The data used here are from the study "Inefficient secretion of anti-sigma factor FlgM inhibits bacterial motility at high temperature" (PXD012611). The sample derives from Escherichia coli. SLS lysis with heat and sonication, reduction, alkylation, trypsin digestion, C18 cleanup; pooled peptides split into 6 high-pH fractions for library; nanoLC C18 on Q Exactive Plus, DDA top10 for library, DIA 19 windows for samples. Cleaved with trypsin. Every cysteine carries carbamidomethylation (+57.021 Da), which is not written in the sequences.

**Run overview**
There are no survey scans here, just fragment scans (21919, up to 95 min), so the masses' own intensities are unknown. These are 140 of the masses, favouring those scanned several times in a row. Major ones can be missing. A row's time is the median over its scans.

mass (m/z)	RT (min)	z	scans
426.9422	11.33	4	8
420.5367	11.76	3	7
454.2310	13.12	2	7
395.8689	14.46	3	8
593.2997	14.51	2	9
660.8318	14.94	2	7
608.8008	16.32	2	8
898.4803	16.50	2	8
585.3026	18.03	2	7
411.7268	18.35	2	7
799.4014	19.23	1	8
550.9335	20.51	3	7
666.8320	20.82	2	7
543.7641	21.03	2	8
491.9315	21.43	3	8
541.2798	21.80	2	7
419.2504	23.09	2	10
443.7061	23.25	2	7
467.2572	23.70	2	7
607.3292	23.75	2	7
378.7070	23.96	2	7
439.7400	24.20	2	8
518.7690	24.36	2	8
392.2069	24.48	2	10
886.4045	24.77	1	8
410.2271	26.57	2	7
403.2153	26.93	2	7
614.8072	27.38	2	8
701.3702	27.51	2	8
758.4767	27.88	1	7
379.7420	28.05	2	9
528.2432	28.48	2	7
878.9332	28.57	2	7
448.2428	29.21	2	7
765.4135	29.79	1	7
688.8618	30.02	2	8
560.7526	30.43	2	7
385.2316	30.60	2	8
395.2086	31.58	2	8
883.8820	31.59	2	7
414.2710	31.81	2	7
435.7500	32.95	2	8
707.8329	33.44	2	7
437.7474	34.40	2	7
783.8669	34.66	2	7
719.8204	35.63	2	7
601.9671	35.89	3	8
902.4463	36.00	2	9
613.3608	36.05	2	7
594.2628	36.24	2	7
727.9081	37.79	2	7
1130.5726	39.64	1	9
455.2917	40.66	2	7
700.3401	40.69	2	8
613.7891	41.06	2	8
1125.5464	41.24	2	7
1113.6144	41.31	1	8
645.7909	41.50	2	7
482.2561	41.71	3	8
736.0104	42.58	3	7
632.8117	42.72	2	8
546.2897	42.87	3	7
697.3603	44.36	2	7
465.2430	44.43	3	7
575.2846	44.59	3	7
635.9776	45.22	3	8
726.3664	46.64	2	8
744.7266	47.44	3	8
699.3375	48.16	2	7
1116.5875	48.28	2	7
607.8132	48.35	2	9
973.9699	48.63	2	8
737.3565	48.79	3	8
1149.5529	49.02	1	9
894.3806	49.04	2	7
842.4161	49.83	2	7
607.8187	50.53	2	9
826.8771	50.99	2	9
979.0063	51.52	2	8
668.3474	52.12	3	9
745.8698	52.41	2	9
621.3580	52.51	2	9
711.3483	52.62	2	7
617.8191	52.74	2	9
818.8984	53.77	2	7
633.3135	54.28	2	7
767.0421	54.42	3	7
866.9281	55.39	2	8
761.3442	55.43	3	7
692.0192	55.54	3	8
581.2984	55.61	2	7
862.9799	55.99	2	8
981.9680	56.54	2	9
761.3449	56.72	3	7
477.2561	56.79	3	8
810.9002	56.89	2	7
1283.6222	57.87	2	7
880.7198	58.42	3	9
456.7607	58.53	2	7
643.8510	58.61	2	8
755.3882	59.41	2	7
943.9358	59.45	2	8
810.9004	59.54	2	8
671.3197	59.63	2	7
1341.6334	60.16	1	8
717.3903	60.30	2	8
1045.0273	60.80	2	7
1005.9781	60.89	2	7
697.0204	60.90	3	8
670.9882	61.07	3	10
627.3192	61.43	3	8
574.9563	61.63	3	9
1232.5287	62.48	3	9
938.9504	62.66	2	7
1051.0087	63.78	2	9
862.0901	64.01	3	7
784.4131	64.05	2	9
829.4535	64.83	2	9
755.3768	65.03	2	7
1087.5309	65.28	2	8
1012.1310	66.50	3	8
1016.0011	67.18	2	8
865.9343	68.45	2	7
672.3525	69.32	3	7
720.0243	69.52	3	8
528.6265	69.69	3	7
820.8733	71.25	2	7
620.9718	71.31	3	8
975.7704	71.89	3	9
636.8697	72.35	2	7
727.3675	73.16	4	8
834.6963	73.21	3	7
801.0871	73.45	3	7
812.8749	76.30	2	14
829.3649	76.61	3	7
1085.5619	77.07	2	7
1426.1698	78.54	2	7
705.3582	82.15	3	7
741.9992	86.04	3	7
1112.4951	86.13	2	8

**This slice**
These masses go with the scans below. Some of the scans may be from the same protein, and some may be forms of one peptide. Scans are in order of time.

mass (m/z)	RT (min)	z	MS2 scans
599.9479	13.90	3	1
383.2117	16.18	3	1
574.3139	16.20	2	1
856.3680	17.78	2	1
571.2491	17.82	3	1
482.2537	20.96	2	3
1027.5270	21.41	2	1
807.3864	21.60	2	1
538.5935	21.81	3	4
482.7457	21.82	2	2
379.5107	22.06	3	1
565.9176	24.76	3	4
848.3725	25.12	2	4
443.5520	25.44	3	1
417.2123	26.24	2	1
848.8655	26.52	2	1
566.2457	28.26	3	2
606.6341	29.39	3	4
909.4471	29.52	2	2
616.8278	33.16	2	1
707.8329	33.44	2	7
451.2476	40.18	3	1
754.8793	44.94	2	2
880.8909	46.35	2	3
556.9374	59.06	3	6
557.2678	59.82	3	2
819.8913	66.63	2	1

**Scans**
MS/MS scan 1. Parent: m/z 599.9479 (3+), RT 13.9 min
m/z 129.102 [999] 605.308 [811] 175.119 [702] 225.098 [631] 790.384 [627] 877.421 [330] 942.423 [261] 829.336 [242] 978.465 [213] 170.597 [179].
Top candidate: SHQHTTQTSGQGMLER - 90%
Matched peaks:
- y_1, 175.119
- b_2, 225.098
- y_5, 605.308
- y_7, 790.384
- y_8, 877.421
- y_9, 978.465

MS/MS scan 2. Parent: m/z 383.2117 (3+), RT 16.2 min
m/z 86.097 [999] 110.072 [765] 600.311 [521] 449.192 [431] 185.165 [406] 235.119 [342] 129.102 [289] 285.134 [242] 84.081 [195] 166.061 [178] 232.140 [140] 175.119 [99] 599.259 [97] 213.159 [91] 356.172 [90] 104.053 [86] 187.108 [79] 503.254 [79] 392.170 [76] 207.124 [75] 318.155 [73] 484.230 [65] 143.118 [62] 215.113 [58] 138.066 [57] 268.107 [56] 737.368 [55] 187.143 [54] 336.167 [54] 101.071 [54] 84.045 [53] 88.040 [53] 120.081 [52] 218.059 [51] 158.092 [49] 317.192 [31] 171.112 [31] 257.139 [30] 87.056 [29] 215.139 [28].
Top candidate: VITPHPGEAAR - 99%
Matched peaks:
- E-H2O immonium, 84.045
- L/I immonium, 86.097
- H immonium, 110.072
- y_1-NH3, 158.092
- y_1, 175.119
- a_2, 185.165
- int. IT-CO, 187.143
- int. PH-CO, 207.124
- b_2, 213.159
- int. IT, 215.139
- int. PH, 235.119
- y_3, 317.192
- int. TPH-H2O, 318.155
- int. TPH, 336.167
- y_5, 503.254
- y_6, 600.311
- y_7, 737.368

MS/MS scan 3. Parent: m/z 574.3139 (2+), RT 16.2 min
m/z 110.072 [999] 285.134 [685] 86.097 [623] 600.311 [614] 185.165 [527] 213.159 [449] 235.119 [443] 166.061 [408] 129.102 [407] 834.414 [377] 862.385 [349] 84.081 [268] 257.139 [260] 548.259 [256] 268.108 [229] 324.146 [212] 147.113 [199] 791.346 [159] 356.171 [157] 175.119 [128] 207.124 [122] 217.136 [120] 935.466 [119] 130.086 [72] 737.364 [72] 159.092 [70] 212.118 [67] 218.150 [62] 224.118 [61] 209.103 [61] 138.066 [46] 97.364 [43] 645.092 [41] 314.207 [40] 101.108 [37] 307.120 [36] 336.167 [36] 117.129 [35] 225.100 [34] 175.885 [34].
The same neutral mass as scan 2, at another charge and at about the same time. The peaks in common include scan 2's b_2, y_1, y_6 and y_7.
Top candidate: VITPHPGEAAR - 99%
Matched peaks:
- L/I immonium, 86.097
- H immonium, 110.072
- y_1, 175.119
- a_2, 185.165
- int. PH-CO, 207.124
- b_2, 213.159
- int. PH, 235.119
- b_3, 314.207
- int. TPH, 336.167
- y_6, 600.311
- y_7, 737.364
- y_8, 834.414
- y_9, 935.466

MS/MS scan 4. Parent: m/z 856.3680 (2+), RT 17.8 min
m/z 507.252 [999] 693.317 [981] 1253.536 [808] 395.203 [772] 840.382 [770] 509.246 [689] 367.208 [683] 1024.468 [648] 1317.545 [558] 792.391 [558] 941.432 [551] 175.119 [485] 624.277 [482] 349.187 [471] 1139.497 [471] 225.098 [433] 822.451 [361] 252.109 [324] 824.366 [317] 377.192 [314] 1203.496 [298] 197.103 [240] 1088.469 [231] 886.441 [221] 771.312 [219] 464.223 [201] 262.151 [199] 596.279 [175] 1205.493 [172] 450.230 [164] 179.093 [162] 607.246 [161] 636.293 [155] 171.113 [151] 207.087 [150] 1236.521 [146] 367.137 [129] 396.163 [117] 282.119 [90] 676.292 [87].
Top candidate: LGSHNDM(ox)TFGEGTSSR - 99%
Matched peaks:
- b_2, 171.113
- y_1, 175.119
- int. SH-CO, 197.103
- int. SH-H2O, 207.087
- int. SH, 225.098
- int. HN, 252.109
- y_2, 262.151
- int. GSH, 282.119
- y_3, 349.187
- int. HND, 367.137
- a_4, 367.208
- b_4-H2O, 377.192
- b_4, 395.203
- int. GSHN, 396.163
- y_4, 450.230
- y_5, 507.252
- b_5, 509.246
- a_6, 596.279
- b_6-NH3, 607.246
- b_6, 624.277
- y_6, 636.293
- y_7-NH3, 676.292
- y_7, 693.317
- b_7, 771.312
- precursor-CH4SO++, 824.366
- y_8, 840.382
- y_9, 941.432
- y_10-CH4SO, 1024.468
- y_10, 1088.469
- y_11-CH4SO, 1139.497
- y_11, 1203.496
- b_11, 1205.493
- y_12-CH4SO, 1253.536
- y_12, 1317.545

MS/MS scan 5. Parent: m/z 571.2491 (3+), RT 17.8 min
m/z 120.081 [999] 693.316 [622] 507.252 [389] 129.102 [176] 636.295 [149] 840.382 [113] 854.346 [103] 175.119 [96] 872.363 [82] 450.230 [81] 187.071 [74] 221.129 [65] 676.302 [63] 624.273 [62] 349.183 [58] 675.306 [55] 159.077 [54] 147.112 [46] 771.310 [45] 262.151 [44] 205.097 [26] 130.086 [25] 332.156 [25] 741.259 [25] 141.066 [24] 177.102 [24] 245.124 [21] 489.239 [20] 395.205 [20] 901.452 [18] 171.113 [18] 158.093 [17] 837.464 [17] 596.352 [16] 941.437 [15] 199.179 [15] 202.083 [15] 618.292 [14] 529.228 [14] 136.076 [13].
Same neutral mass as scan 4, in a different charge state and at about the same time. Shared peaks include that scan's y_2, y_3, y_4, y_5, y_6, y_7, y_8 and y_9.
Top candidate: LGSHNDM(ox)TFGEGTSSR - 99%
Matched peaks:
- F immonium, 120.081
- int. GT-H2O, 141.066
- y_1-NH3, 158.093
- int. GT, 159.077
- b_2, 171.113
- y_1, 175.119
- int. FG-CO, 177.102
- int. GE, 187.071
- int. FG, 205.097
- y_2-NH3, 245.124
- y_2, 262.151
- y_3-NH3, 332.156
- y_3, 349.183
- b_4, 395.205
- y_4, 450.230
- y_5-H2O, 489.239
- y_5, 507.252
- b_6, 624.273
- y_6, 636.295
- y_7-H2O, 675.306
- y_7, 693.316
- b_7, 771.310
- y_8, 840.382
- b_8-H2O, 854.346
- b_8, 872.363
- y_9, 941.437

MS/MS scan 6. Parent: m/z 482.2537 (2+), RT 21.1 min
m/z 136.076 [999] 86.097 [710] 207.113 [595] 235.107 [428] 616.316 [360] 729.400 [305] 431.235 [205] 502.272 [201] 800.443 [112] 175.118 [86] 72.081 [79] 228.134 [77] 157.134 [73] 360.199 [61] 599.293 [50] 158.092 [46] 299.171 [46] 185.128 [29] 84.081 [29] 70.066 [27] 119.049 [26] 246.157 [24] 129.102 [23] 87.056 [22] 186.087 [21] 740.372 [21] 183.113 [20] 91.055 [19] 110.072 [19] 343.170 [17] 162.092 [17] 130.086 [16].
Top candidate: YALNAANAR - 99%
Matched peaks:
- L/I immonium, 86.097
- N immonium, 87.056
- Y immonium, 136.076
- int. AL-CO, 157.134
- y_1-NH3, 158.092
- y_1, 175.118
- int. AL, 185.128
- int. NA, 186.087
- a_2, 207.113
- int. LN, 228.134
- b_2, 235.107
- y_2, 246.157
- int. ALN, 299.171
- y_3-NH3, 343.170
- y_3, 360.199
- y_4, 431.235
- y_5, 502.272
- y_6-NH3, 599.293
- y_6, 616.316
- y_7, 729.400
- y_8, 800.443

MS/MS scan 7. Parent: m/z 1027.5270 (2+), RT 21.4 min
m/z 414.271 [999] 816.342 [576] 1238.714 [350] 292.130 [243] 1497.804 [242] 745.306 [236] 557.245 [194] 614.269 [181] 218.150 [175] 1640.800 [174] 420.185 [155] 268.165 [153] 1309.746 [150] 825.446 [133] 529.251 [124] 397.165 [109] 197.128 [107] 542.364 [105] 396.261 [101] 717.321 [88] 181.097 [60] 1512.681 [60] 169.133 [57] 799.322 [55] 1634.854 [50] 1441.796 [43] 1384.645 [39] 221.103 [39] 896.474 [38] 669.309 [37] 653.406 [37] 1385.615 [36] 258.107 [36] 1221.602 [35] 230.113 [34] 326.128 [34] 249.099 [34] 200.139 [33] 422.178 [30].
Top candidate: YQQHGMAPLTQEQKPVAK - 99%
Matched peaks:
- int. PV-CO, 169.133
- int. PV, 197.128
- y_2-H2O, 200.139
- y_2, 218.150
- int. TQ, 230.113
- int. QE, 258.107
- int. PVA, 268.165
- b_2, 292.130
- int. HGM, 326.128
- y_4-H2O, 396.261
- int. HGMA, 397.165
- y_4, 414.271
- b_3, 420.185
- a_4, 529.251
- y_5, 542.364
- b_4, 557.245
- b_5, 614.269
- y_6-NH3, 653.406
- b_6, 745.306
- b_7-NH3, 799.322
- b_7, 816.342
- y_11, 1238.714
- y_12, 1309.746
- b_12, 1384.645
- y_14, 1497.804
- b_13, 1512.681
- y_15, 1634.854
- b_14, 1640.800

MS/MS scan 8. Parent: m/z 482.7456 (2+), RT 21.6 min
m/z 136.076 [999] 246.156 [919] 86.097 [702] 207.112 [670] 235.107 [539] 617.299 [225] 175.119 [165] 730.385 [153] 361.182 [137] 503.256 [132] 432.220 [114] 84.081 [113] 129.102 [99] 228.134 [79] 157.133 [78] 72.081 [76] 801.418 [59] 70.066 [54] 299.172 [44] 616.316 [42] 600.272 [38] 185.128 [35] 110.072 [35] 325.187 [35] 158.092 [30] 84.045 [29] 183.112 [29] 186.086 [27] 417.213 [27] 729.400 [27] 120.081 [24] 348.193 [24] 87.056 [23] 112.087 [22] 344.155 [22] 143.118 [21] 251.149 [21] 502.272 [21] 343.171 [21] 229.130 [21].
Against scan 6, this peptide measures about 0.98 Da heavier. The peaks in common include that scan's b_2, y_1 and y_2. Moved by the same mass: scan 6's y_3 to 361.182, y_4 to 432.220, y_5 to 503.256, y_6 to 617.299, y_7 to 730.385.
Top candidate: YALNAAN(deam)AR - 99%
Matched peaks:
- L/I immonium, 86.097
- N immonium, 87.056
- R-NH3 immonium, 112.087
- Y immonium, 136.076
- int. AL-CO, 157.133
- y_1-NH3, 158.092
- y_1, 175.119
- int. AL, 185.128
- int. NA, 186.086
- a_2, 207.112
- int. LN, 228.134
- y_2-NH3, 229.130
- b_2, 235.107
- y_2, 246.156
- int. ALN, 299.172
- y_3-H2O, 343.171
- y_3-NH3, 344.155
- b_3, 348.193
- y_3, 361.182
- y_4, 432.220
- y_5, 503.256
- y_6-NH3, 600.272
- y_6, 617.299
- y_7, 730.385
- y_8, 801.418

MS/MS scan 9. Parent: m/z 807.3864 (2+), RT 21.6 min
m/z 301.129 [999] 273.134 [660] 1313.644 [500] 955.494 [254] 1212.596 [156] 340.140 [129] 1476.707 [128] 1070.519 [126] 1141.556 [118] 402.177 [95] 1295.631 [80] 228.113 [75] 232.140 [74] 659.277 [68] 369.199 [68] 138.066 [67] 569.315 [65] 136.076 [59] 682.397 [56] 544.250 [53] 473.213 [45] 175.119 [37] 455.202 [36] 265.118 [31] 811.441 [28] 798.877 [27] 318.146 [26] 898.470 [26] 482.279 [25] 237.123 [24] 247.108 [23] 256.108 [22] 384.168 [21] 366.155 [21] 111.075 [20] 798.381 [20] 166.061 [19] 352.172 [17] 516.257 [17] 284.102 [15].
Top candidate: HYTAADGSEISLHGR - 99%
Matched peaks:
- Y immonium, 136.076
- y_1, 175.119
- y_2, 232.140
- int. YT-CO, 237.123
- int. YT-H2O, 247.108
- int. YT, 265.118
- a_2, 273.134
- b_2, 301.129
- y_3-NH3, 352.172
- y_3, 369.199
- b_3-H2O, 384.168
- b_3, 402.177
- b_4-H2O, 455.202
- b_4, 473.213
- y_4, 482.279
- a_5, 516.257
- b_5, 544.250
- y_5, 569.315
- b_6, 659.277
- y_6, 682.397
- precursor-H2O++, 798.381
- precursor-NH3++, 798.877
- y_7, 811.441
- y_8, 898.470
- y_9, 955.494
- y_10, 1070.519
- y_11, 1141.556
- y_12, 1212.596
- y_13-H2O, 1295.631
- y_13, 1313.644
- y_14, 1476.707

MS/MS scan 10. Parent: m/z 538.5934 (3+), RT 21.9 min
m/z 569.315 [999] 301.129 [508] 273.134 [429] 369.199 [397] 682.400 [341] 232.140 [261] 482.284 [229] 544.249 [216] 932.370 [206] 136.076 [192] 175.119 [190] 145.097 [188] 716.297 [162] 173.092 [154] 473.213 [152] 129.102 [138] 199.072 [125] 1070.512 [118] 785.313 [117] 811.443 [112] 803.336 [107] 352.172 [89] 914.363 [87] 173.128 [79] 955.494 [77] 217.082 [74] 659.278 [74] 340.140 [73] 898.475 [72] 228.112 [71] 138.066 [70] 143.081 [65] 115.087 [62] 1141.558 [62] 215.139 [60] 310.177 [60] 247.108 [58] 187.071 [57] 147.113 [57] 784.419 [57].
Same neutral mass as scan 9, in a different charge state and at about the same time. Recurring here: scan 9's y_4, y_5, y_6, y_7, y_8, y_9, y_10 and y_11.
Top candidate: HYTAADGSEISLHGR - 99%
Matched peaks:
- int. AA-CO, 115.087
- Y immonium, 136.076
- int. AA, 143.081
- int. TA-CO, 145.097
- int. TA, 173.092
- y_1, 175.119
- int. AD, 187.071
- int. SE-H2O, 199.072
- int. SE, 217.082
- y_2, 232.140
- a_2, 273.134
- b_2, 301.129
- y_3-NH3, 352.172
- y_3, 369.199
- b_4, 473.213
- y_4, 482.284
- b_5, 544.249
- y_5, 569.315
- b_6, 659.278
- y_6, 682.400
- b_7, 716.297
- b_8-H2O, 785.313
- b_8, 803.336
- y_7, 811.443
- y_8, 898.475
- b_9-H2O, 914.363
- b_9, 932.370
- y_9, 955.494
- y_10, 1070.512
- y_11, 1141.558

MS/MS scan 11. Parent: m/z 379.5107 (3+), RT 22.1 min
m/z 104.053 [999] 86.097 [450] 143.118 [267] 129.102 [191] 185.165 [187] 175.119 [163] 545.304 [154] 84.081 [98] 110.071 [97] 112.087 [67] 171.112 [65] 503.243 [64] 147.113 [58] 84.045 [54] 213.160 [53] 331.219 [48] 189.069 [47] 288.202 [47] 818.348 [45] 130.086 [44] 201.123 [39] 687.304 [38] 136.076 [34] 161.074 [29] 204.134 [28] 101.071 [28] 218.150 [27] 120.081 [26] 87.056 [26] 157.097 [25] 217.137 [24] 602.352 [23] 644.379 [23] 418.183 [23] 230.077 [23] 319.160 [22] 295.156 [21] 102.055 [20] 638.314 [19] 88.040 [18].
Top candidate: MGIMDEERR - 99%
Matched peaks:
- E-H2O immonium, 84.045
- L/I immonium, 86.097
- D immonium, 88.040
- E immonium, 102.055
- M immonium, 104.053
- R-NH3 immonium, 112.087
- int. GI-CO, 143.118
- a_2, 161.074
- int. GI, 171.112
- y_1, 175.119
- b_2, 189.069
- y_4++, 295.156
- y_2, 331.219
- y_8++, 503.243
- y_5-NH3, 687.304
- y_6-NH3, 818.348

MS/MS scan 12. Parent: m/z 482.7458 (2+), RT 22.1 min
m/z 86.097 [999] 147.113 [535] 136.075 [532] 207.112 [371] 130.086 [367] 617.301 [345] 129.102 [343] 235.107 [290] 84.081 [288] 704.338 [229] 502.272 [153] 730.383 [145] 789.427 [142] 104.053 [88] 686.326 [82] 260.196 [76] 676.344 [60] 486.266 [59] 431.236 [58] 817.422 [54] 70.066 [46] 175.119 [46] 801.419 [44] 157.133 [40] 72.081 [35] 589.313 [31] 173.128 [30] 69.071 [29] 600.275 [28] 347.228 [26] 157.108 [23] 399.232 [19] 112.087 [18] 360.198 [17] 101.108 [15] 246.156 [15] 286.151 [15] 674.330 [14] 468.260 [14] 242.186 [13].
The same precursor as scan 8 and at about the same time. A modification may sit on another residue here, which would move the fragments between the two sites. Recurring here: that scan's b_2, y_1, y_2, y_6, y_7 and y_8.
Top candidate: YALN(deam)AANAR - 99%
Matched peaks:
- L/I immonium, 86.097
- R-NH3 immonium, 112.087
- Y immonium, 136.075
- y_1-H2O, 157.108
- y_1, 175.119
- a_2, 207.112
- b_2, 235.107
- y_2, 246.156
- y_3, 360.198
- y_4, 431.236
- y_5, 502.272
- y_6-NH3, 600.275
- y_6, 617.301
- y_7, 730.383
- y_8, 801.419

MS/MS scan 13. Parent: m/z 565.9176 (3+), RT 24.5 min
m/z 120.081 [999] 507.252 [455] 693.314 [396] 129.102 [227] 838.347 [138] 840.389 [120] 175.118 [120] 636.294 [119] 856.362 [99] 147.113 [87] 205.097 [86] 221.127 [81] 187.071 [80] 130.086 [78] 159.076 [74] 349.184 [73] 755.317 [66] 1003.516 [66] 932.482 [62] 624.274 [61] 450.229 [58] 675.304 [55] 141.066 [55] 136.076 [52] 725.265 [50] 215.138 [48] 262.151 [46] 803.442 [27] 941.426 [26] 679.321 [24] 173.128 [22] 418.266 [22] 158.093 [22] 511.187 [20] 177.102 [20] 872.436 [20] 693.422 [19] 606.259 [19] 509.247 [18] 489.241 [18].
Compared with scan 4, this peptide measures about 15.99 Da lighter. Shared peaks include that scan's y_2, y_3, y_4, y_5, y_6, y_7, y_8 and y_9. Shifted by that mass: scan 4's b_7 to 755.317.
Top candidate: LGSHNDMTFGEGTSSR - 99%
Matched peaks:
- F immonium, 120.081
- int. GT-H2O, 141.066
- y_1-NH3, 158.093
- int. GT, 159.076
- y_1, 175.118
- int. FG-CO, 177.102
- int. GE, 187.071
- int. FG, 205.097
- y_2, 262.151
- y_3, 349.184
- y_4, 450.229
- y_5-H2O, 489.241
- y_5, 507.252
- b_5, 509.247
- b_6-H2O, 606.259
- b_6, 624.274
- y_6, 636.294
- y_7-H2O, 675.304
- y_7, 693.314
- b_7, 755.317
- b_8-H2O, 838.347
- y_8, 840.389
- b_8, 856.362
- y_9, 941.426
Likely interfering peptide: KAEQWATGLK (2+, m/z 566.31): y_1 147.113, y_4 418.266, y_7 803.442, y_8 932.482, y_9 1003.516

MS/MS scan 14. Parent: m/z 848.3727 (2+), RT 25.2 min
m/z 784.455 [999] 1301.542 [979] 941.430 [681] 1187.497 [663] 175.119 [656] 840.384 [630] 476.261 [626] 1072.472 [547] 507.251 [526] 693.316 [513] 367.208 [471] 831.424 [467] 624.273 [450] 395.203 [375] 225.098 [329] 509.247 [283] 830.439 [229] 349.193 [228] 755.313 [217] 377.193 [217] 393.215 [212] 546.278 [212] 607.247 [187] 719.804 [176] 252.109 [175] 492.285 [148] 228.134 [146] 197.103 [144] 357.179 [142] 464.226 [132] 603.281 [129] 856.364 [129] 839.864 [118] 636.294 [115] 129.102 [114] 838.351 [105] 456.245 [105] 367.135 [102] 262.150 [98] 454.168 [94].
The same neutral mass as scan 13, at another charge. Shared peaks include scan 13's b_8, y_1, y_2, y_5, y_6, y_7, y_8 and y_9.
Top candidate: LGSHNDMTFGEGTSSR - 99%
Matched peaks:
- y_1, 175.119
- int. SH-CO, 197.103
- int. SH, 225.098
- int. HN, 252.109
- y_2, 262.150
- int. HND, 367.135
- a_4, 367.208
- b_4-H2O, 377.193
- b_4, 395.203
- int. SHND, 454.168
- y_5, 507.251
- b_5, 509.247
- b_6-NH3, 607.247
- b_6, 624.273
- y_6, 636.294
- y_7, 693.316
- y_13++, 719.804
- b_7, 755.313
- b_8-H2O, 838.351
- precursor-NH3++, 839.864
- y_8, 840.384
- b_8, 856.364
- y_9, 941.430
- y_10, 1072.472
- y_11, 1187.497
- y_12, 1301.542

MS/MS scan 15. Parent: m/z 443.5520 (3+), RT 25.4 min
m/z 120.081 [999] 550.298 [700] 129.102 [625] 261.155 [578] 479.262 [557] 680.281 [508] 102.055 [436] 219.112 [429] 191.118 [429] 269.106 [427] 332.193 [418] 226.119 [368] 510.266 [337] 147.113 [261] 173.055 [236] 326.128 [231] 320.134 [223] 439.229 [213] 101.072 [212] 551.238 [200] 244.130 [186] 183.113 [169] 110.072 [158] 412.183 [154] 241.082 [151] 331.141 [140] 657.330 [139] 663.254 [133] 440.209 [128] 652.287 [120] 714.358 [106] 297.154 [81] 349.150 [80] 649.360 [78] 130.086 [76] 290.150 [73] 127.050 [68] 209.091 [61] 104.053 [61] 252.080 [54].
Top candidate: MHGPQEVAFANK - 99%
Matched peaks:
- Q immonium, 101.072
- E immonium, 102.055
- M immonium, 104.053
- H immonium, 110.072
- F immonium, 120.081
- y_1-H2O, 129.102
- y_1-NH3, 130.086
- y_1, 147.113
- int. AF-CO, 191.118
- int. AF, 219.112
- int. PQ, 226.119
- y_2-NH3, 244.130
- y_2, 261.155
- b_2, 269.106
- int. AFA, 290.150
- b_3, 326.128
- y_3, 332.193
- int. GPQE, 412.183
- y_4, 479.262
- y_5, 550.298
- b_5, 551.238
- y_6, 649.360
- a_6, 652.287
- b_6-NH3, 663.254
- b_6, 680.281

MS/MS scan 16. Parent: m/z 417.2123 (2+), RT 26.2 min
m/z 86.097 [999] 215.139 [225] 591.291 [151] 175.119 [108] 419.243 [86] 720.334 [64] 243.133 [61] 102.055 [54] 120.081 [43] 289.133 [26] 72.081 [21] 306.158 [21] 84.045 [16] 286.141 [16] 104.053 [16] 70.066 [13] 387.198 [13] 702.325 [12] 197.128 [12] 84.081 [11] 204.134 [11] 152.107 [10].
Top candidate: LEGDLMR - 99%
Matched peaks:
- E-H2O immonium, 84.045
- L/I immonium, 86.097
- E immonium, 102.055
- M immonium, 104.053
- y_1, 175.119
- a_2, 215.139
- b_2, 243.133
- int. GDL, 286.141
- y_2-NH3, 289.133
- y_2, 306.158
- y_3, 419.243
- y_5, 591.291
- y_6-H2O, 702.325
- y_6, 720.334

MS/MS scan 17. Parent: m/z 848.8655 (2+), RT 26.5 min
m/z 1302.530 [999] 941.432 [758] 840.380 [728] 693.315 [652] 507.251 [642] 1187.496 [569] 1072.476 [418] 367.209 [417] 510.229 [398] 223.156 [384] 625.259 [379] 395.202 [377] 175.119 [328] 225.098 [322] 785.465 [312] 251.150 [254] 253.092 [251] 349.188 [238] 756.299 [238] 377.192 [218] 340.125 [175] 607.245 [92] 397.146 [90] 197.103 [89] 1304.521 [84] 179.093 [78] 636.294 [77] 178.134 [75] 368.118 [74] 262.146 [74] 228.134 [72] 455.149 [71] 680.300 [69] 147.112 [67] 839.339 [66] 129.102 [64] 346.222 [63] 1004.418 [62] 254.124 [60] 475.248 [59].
Relative to scan 13, the neutral mass is about 0.99 Da heavier. Recurring here: scan 13's y_1, y_2, y_3, y_5, y_6, y_7, y_8 and y_9. Shifted by that mass: scan 13's b_5 to 510.229, b_6 to 625.259, b_7 to 756.299.
Top candidate: LGSHN(deam)DMTFGEGTSSR - 99%
Matched peaks:
- y_1, 175.119
- int. SH-CO, 197.103
- int. SH, 225.098
- int. HN(deam), 253.092
- y_2, 262.146
- int. SHN(deam), 340.125
- y_3, 349.188
- a_4, 367.209
- int. HN(deam)D, 368.118
- b_4-H2O, 377.192
- b_4, 395.202
- int. GSHN(deam), 397.146
- int. SHN(deam)D, 455.149
- y_5, 507.251
- b_5, 510.229
- b_6-H2O, 607.245
- b_6, 625.259
- y_6, 636.294
- y_7, 693.315
- b_7, 756.299
- b_8-H2O, 839.339
- y_8, 840.380
- y_9, 941.432
- b_9, 1004.418
- y_10, 1072.476
- y_11, 1187.496
- y_12, 1302.530

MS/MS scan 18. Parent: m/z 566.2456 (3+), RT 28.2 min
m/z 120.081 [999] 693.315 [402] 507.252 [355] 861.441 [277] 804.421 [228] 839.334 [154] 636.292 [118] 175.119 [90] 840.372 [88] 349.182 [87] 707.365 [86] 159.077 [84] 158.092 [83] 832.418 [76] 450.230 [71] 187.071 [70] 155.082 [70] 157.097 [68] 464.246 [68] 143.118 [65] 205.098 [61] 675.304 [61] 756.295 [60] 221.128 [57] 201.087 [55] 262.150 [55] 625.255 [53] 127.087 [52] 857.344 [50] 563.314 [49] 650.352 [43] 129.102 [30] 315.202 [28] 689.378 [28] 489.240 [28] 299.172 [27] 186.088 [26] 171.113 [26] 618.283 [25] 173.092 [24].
The same neutral mass as scan 17, at another charge, but 2 min later. The peaks in common include scan 17's b_6, b_7, y_1, y_2, y_3, y_5, y_6 and y_7.
Top candidate: LGSHN(deam)DMTFGEGTSSR - 90%
Matched peaks:
- F immonium, 120.081
- a_2, 143.118
- y_1-NH3, 158.092
- int. GT, 159.077
- b_2, 171.113
- y_1, 175.119
- int. GE, 187.071
- int. FG, 205.098
- y_2, 262.150
- y_3, 349.182
- y_4, 450.230
- y_5-H2O, 489.240
- y_5, 507.252
- y_6-H2O, 618.283
- b_6, 625.255
- y_6, 636.292
- y_7-H2O, 675.304
- y_7, 693.315
- b_7, 756.295
- b_8-H2O, 839.334
- b_8, 857.344

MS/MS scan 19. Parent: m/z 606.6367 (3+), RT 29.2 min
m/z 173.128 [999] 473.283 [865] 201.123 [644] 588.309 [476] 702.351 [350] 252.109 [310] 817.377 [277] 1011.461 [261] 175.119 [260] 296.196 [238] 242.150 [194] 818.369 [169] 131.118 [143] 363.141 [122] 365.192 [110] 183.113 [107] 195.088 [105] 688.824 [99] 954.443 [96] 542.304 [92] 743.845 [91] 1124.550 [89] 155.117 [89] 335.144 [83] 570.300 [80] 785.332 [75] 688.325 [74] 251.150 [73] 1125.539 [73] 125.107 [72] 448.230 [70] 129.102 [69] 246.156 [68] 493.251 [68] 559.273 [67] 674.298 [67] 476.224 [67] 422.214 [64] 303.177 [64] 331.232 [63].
Top candidate: LSIQGGHLGHDNN(deam)GGIAR at M+1 - 70% / LSIQ(deam)GGHLGHDNN(deam)GGIAR - 20%
The extra dalton could be deamidation or an isotope peak.
Matched peaks under the best match:
- a_2, 173.128
- y_1, 175.119
- b_2-H2O, 183.113
- int. GH, 195.088
- b_2, 201.123
- int. IQ, 242.150
- y_2, 246.156
- int. HL, 251.150
- int. GGH, 252.109
- b_3-H2O, 296.196
- int. GGHL, 365.192
- y_5, 473.283
- y_6, 588.309
- y_14++, 688.325
- y_14++ isotope, 688.824
- y_7, 702.351
- y_15-NH3++, 743.845
- y_8, 817.377
- y_9, 954.443
- y_10, 1011.461
- y_11, 1124.550

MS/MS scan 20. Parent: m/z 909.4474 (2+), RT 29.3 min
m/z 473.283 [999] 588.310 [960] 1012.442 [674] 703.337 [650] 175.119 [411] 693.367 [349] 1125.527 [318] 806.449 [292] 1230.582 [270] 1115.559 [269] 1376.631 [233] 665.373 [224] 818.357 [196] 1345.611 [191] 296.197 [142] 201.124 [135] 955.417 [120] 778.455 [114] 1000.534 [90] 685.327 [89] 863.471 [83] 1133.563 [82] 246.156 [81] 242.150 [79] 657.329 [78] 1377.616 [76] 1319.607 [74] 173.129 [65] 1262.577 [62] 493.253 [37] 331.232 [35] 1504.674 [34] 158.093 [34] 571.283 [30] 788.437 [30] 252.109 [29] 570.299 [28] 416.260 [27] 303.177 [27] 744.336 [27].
Top candidate: LSIQGGHLGHDN(deam)N(deam)GGIAR - 99%
Matched peaks:
- y_1-NH3, 158.093
- a_2, 173.129
- y_1, 175.119
- b_2, 201.124
- int. IQ, 242.150
- y_2, 246.156
- int. GGH, 252.109
- b_3-H2O, 296.197
- y_4, 416.260
- y_5, 473.283
- y_6-NH3, 571.283
- y_6, 588.310
- a_7, 665.373
- b_7, 693.367
- y_7, 703.337
- y_15-NH3++, 744.336
- a_8, 778.455
- b_8-H2O, 788.437
- b_8, 806.449
- y_8, 818.357
- b_9, 863.471
- y_9, 955.417
- b_10, 1000.534
- y_10, 1012.442
- b_11, 1115.559
- y_11, 1125.527
- b_12, 1230.582
- y_12, 1262.577
- y_13, 1319.607
- b_13, 1345.611
- y_14, 1376.631
- y_15, 1504.674

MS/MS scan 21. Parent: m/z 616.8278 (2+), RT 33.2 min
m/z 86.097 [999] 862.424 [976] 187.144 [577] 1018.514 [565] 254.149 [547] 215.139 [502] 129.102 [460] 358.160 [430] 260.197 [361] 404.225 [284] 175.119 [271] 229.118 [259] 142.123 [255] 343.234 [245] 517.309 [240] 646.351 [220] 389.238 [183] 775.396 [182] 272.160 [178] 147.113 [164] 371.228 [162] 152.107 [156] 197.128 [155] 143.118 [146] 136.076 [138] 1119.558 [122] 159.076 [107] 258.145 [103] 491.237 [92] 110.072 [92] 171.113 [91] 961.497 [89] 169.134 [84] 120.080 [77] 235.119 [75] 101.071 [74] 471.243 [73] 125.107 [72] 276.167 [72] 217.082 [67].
Top candidate: LTGVSEELGATR - 99%
Matched peaks:
- L/I immonium, 86.097
- int. LG-CO, 143.118
- int. TG, 159.076
- int. LG, 171.113
- y_1, 175.119
- a_2, 187.144
- b_2-H2O, 197.128
- b_2, 215.139
- int. SE, 217.082
- b_3-H2O, 254.149
- int. TGV, 258.145
- b_3, 272.160
- y_2, 276.167
- a_4, 343.234
- b_4, 371.228
- y_4, 404.225
- y_5, 517.309
- y_6, 646.351
- y_7, 775.396
- y_8, 862.424
- y_9, 961.497
- y_10, 1018.514
- y_11, 1119.558

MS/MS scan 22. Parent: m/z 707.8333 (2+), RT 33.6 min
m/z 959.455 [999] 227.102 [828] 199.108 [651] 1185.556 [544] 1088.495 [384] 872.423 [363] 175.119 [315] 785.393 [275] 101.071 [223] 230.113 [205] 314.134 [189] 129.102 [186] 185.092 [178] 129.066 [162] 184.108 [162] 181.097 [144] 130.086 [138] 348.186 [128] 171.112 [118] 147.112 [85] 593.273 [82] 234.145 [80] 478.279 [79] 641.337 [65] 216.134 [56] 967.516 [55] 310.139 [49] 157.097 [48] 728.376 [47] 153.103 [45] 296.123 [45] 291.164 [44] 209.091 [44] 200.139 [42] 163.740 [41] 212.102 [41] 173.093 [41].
Top candidate: GATPESSGSYGFVR - 99%
Matched peaks:
- a_2, 101.071
- b_2, 129.066
- int. TP-CO, 171.112
- int. AT, 173.093
- y_1, 175.119
- int. TP-H2O, 181.097
- int. TP, 199.108
- int. PE-H2O, 209.091
- b_3-H2O, 212.102
- int. PE, 227.102
- b_3, 230.113
- int. PES-H2O, 296.123
- int. PES, 314.134
- y_4, 478.279
- y_11++, 593.273
- y_5, 641.337
- y_6, 728.376
- y_7, 785.393
- y_8, 872.423
- y_9, 959.455
- y_10, 1088.495
- y_11, 1185.556

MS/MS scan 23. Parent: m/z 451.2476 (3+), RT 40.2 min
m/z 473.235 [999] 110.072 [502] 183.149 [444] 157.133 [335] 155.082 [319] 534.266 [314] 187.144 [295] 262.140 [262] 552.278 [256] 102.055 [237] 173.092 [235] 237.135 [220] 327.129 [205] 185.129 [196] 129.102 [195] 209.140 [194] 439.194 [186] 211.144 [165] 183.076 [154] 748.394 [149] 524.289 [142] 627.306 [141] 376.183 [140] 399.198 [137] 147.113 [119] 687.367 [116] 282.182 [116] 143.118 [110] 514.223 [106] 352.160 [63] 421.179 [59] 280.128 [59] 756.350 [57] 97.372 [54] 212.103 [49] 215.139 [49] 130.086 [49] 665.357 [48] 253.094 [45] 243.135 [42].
Top candidate: HVDSLITIPNDK - 90%
Matched peaks:
- H immonium, 110.072
- y_1-H2O, 129.102
- y_1-NH3, 130.086
- y_1, 147.113
- int. IP-CO, 183.149
- int. IT-CO, 187.144
- a_2, 209.140
- int. IP, 211.144
- int. PN, 212.103
- int. IT, 215.139
- b_2, 237.135
- y_2, 262.140
- int. PND, 327.129
- b_3, 352.160
- y_3, 376.183
- b_4-H2O, 421.179
- b_4, 439.194
- y_4, 473.235
- b_5-H2O, 534.266
- b_5, 552.278
- b_6, 665.357
- y_6, 687.367
- b_7-H2O, 748.394
Likely interfering peptide: EAPLAIELDHDK (3+, m/z 450.90): y_3 399.198, y_4 514.223, y_5 627.306, y_6 756.350

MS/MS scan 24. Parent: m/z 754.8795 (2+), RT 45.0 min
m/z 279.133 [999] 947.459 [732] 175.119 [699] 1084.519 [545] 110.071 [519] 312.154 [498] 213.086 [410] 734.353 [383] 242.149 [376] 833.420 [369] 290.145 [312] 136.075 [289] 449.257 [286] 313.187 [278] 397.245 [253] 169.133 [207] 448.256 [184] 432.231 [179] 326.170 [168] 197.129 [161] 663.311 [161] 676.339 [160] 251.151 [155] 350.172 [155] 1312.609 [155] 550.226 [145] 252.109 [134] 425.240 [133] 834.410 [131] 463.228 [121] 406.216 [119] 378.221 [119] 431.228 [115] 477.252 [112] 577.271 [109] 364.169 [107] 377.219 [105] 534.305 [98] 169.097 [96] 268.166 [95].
Top candidate: VPDIHNVALMEDR - 99%
Matched peaks:
- H immonium, 110.071
- a_2, 169.133
- y_1, 175.119
- b_2, 197.129
- int. PD, 213.086
- int. IH, 251.151
- int. HN, 252.109
- y_2, 290.145
- b_3, 312.154
- int. PDI, 326.170
- a_4, 397.245
- b_4, 425.240
- int. PDIH, 463.228
- y_4, 550.226
- int. PDIHN, 577.271
- y_5, 663.311
- b_6, 676.339
- y_6, 734.353
- y_7, 833.420
- y_8, 947.459
- y_9, 1084.519

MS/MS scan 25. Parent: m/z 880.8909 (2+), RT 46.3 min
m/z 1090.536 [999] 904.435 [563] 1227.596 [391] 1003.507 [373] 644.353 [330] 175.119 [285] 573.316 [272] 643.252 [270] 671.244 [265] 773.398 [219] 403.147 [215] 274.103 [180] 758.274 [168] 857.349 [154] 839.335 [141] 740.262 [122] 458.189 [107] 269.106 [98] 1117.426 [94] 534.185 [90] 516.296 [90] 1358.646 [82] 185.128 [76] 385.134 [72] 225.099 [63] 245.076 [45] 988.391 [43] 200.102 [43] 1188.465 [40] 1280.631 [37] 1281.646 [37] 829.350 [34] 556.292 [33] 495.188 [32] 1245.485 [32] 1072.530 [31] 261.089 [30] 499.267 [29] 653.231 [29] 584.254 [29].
Top candidate: TGDEMHSVMEAGPMLR - 99%
Matched peaks:
- y_1, 175.119
- int. HS, 225.099
- int. DE, 245.076
- int. EM, 261.089
- int. MH, 269.106
- b_3, 274.103
- b_4-H2O, 385.134
- b_4, 403.147
- y_4-NH3, 499.267
- y_4, 516.296
- b_5, 534.185
- y_5-NH3, 556.292
- y_5, 573.316
- a_6, 643.252
- y_6, 644.353
- b_6-H2O, 653.231
- b_6, 671.244
- b_7-H2O, 740.262
- b_7, 758.274
- y_7, 773.398
- a_8, 829.350
- b_8-H2O, 839.335
- b_8, 857.349
- y_8, 904.435
- b_9, 988.391
- y_9, 1003.507
- y_10-H2O, 1072.530
- y_10, 1090.536
- b_10, 1117.426
- b_11, 1188.465
- y_11, 1227.596
- b_12, 1245.485
- y_12, 1358.646

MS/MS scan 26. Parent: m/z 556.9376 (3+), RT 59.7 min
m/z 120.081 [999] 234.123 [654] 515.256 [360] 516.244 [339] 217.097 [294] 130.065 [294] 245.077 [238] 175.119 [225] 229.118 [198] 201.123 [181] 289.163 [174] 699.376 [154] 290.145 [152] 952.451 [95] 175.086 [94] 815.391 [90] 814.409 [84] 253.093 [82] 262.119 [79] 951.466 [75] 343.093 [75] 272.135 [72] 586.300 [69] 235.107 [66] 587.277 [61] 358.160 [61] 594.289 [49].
Top candidate: NFDEIVHDLAPENR - 99%
Matched peaks:
- F immonium, 120.081
- y_1, 175.119
- int. DL-CO, 201.123
- int. DL, 229.118
- a_2, 234.123
- int. DE, 245.077
- int. HD, 253.093
- b_2, 262.119
- y_2-NH3, 272.135
- y_2, 289.163
- int. DEI, 358.160
- y_4, 515.256
- y_5, 586.300
- y_6, 699.376
- y_7, 814.409
- y_8, 951.466

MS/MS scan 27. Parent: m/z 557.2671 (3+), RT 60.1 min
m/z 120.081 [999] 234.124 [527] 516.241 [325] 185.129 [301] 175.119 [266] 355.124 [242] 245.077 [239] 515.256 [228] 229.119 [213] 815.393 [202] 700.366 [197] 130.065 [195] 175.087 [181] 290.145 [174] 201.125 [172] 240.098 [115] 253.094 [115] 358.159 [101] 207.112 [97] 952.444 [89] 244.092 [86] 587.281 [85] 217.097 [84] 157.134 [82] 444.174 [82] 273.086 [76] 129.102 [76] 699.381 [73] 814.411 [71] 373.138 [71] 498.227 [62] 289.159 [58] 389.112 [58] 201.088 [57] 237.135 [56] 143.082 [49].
Relative to scan 26, the neutral mass is about 0.99 Da heavier. The peaks in common include scan 26's y_1. Moved by the same mass: scan 26's y_2 to 290.145, y_4 to 516.241, y_5 to 587.281, y_6 to 700.366, y_7 to 815.393.
Top candidate: NFDEIVHDLAPEN(deam)R - 95%
Matched peaks:
- F immonium, 120.081
- int. LA-CO, 157.134
- y_1, 175.119
- int. LA, 185.129
- int. DL-CO, 201.125
- int. DL, 229.119
- a_2, 234.124
- int. VH, 237.135
- int. DE, 245.077
- int. HD, 253.094
- y_2, 290.145
- int. DEI, 358.159
- y_4-H2O, 498.227
- y_4, 516.241
- y_5, 587.281
- y_6, 700.366
- y_7, 815.393
- y_8, 952.444

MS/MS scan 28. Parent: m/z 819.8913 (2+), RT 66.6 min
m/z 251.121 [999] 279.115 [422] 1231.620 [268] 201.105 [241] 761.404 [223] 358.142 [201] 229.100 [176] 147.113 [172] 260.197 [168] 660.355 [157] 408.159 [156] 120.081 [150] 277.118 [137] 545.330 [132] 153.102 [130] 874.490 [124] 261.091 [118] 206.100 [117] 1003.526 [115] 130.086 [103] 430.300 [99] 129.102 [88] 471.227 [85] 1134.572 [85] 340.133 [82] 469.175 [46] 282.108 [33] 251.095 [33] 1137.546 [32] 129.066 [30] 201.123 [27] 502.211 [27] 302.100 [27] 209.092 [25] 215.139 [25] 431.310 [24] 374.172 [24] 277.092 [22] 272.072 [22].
Top candidate: MFEPMELTN(deam)DAVIK - 99%
Matched peaks:
- F immonium, 120.081
- y_1-H2O, 129.102
- y_1-NH3, 130.086
- y_1, 147.113
- int. PM-CO, 201.105
- int. LT, 215.139
- int. PM, 229.100
- a_2, 251.121
- y_2, 260.197
- int. ME, 261.091
- int. FE, 277.118
- b_2, 279.115
- int. N(deam)DA, 302.100
- int. EPM-H2O, 340.133
- int. EPM, 358.142
- int. FEP, 374.172
- b_3, 408.159
- y_4, 430.300
- int. PMEL, 471.227
- y_5, 545.330
- y_6, 660.355
- y_7, 761.404
- y_8, 874.490
- y_9, 1003.526
- y_10, 1134.572
- y_11, 1231.620

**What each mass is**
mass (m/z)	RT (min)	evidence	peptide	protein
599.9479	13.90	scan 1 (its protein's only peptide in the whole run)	SHQHTTQTSGQGMLER	adeP (rests on one peptide)
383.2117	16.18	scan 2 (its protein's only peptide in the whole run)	VITPHPGEAAR	nnr (rests on one peptide)
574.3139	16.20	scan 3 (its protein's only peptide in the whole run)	VITPHPGEAAR	nnr (rests on one peptide)
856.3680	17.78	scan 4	LGSHNDM(ox)TFGEGTSSR	flu
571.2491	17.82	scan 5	LGSHNDM(ox)TFGEGTSSR	flu
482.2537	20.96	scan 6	YALNAANAR	glcB
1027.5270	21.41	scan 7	YQQHGMAPLTQEQKPVAK	ftsZ
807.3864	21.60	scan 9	HYTAADGSEISLHGR	glcB
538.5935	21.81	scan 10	HYTAADGSEISLHGR	glcB
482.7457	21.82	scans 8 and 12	YALNAAN(deam)AR	glcB
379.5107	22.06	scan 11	MGIMDEERR	glcB
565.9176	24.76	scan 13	LGSHNDMTFGEGTSSR	flu
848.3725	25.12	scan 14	LGSHNDMTFGEGTSSR	flu
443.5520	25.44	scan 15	MHGPQEVAFANK	glcB
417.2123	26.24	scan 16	LEGDLMR	flu
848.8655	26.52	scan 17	LGSHN(deam)DMTFGEGTSSR	flu
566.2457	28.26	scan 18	LGSHN(deam)DMTFGEGTSSR	flu
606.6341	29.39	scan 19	LSIQGGHLGHDNN(deam)GGIAR at M+1 (uncertain)	flu
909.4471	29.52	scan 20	LSIQGGHLGHDN(deam)N(deam)GGIAR	flu
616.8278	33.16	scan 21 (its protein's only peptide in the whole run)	LTGVSEELGATR	yajO (rests on one peptide)
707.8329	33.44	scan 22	GATPESSGSYGFVR	flu
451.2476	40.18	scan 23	HVDSLITIPNDK	ftsZ
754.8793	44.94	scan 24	VPDIHNVALMEDR	glcB
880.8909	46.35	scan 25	TGDEMHSVMEAGPMLR	glcB
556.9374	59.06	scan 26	NFDEIVHDLAPENR	glcB
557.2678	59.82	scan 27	NFDEIVHDLAPEN(deam)R	glcB
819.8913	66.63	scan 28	MFEPMELTN(deam)DAVIK	ftsZ

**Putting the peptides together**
- Scans 4, 5, 13, 14, 16, 17, 18, 19, 20 and 22: 4 peptides of Antigen 43 (flu, P39180). These scans cover residues 746-784 and 924-939 of its 1039 residues.
- Scans 6, 8, 9, 10, 11, 12, 15, 24, 25, 26 and 27: 7 peptides of Malate synthase G (glcB, P37330). These scans cover residues 38-51, 126-134, 318-332, 393-404, 422-430, 457-472 and 620-632 of its 723 residues.
- Scans 7, 23 and 28: 3 peptides of Cell division protein FtsZ (ftsZ, P0A9A8). These scans cover residues 1-14, 156-167 and 339-356 of its 383 residues.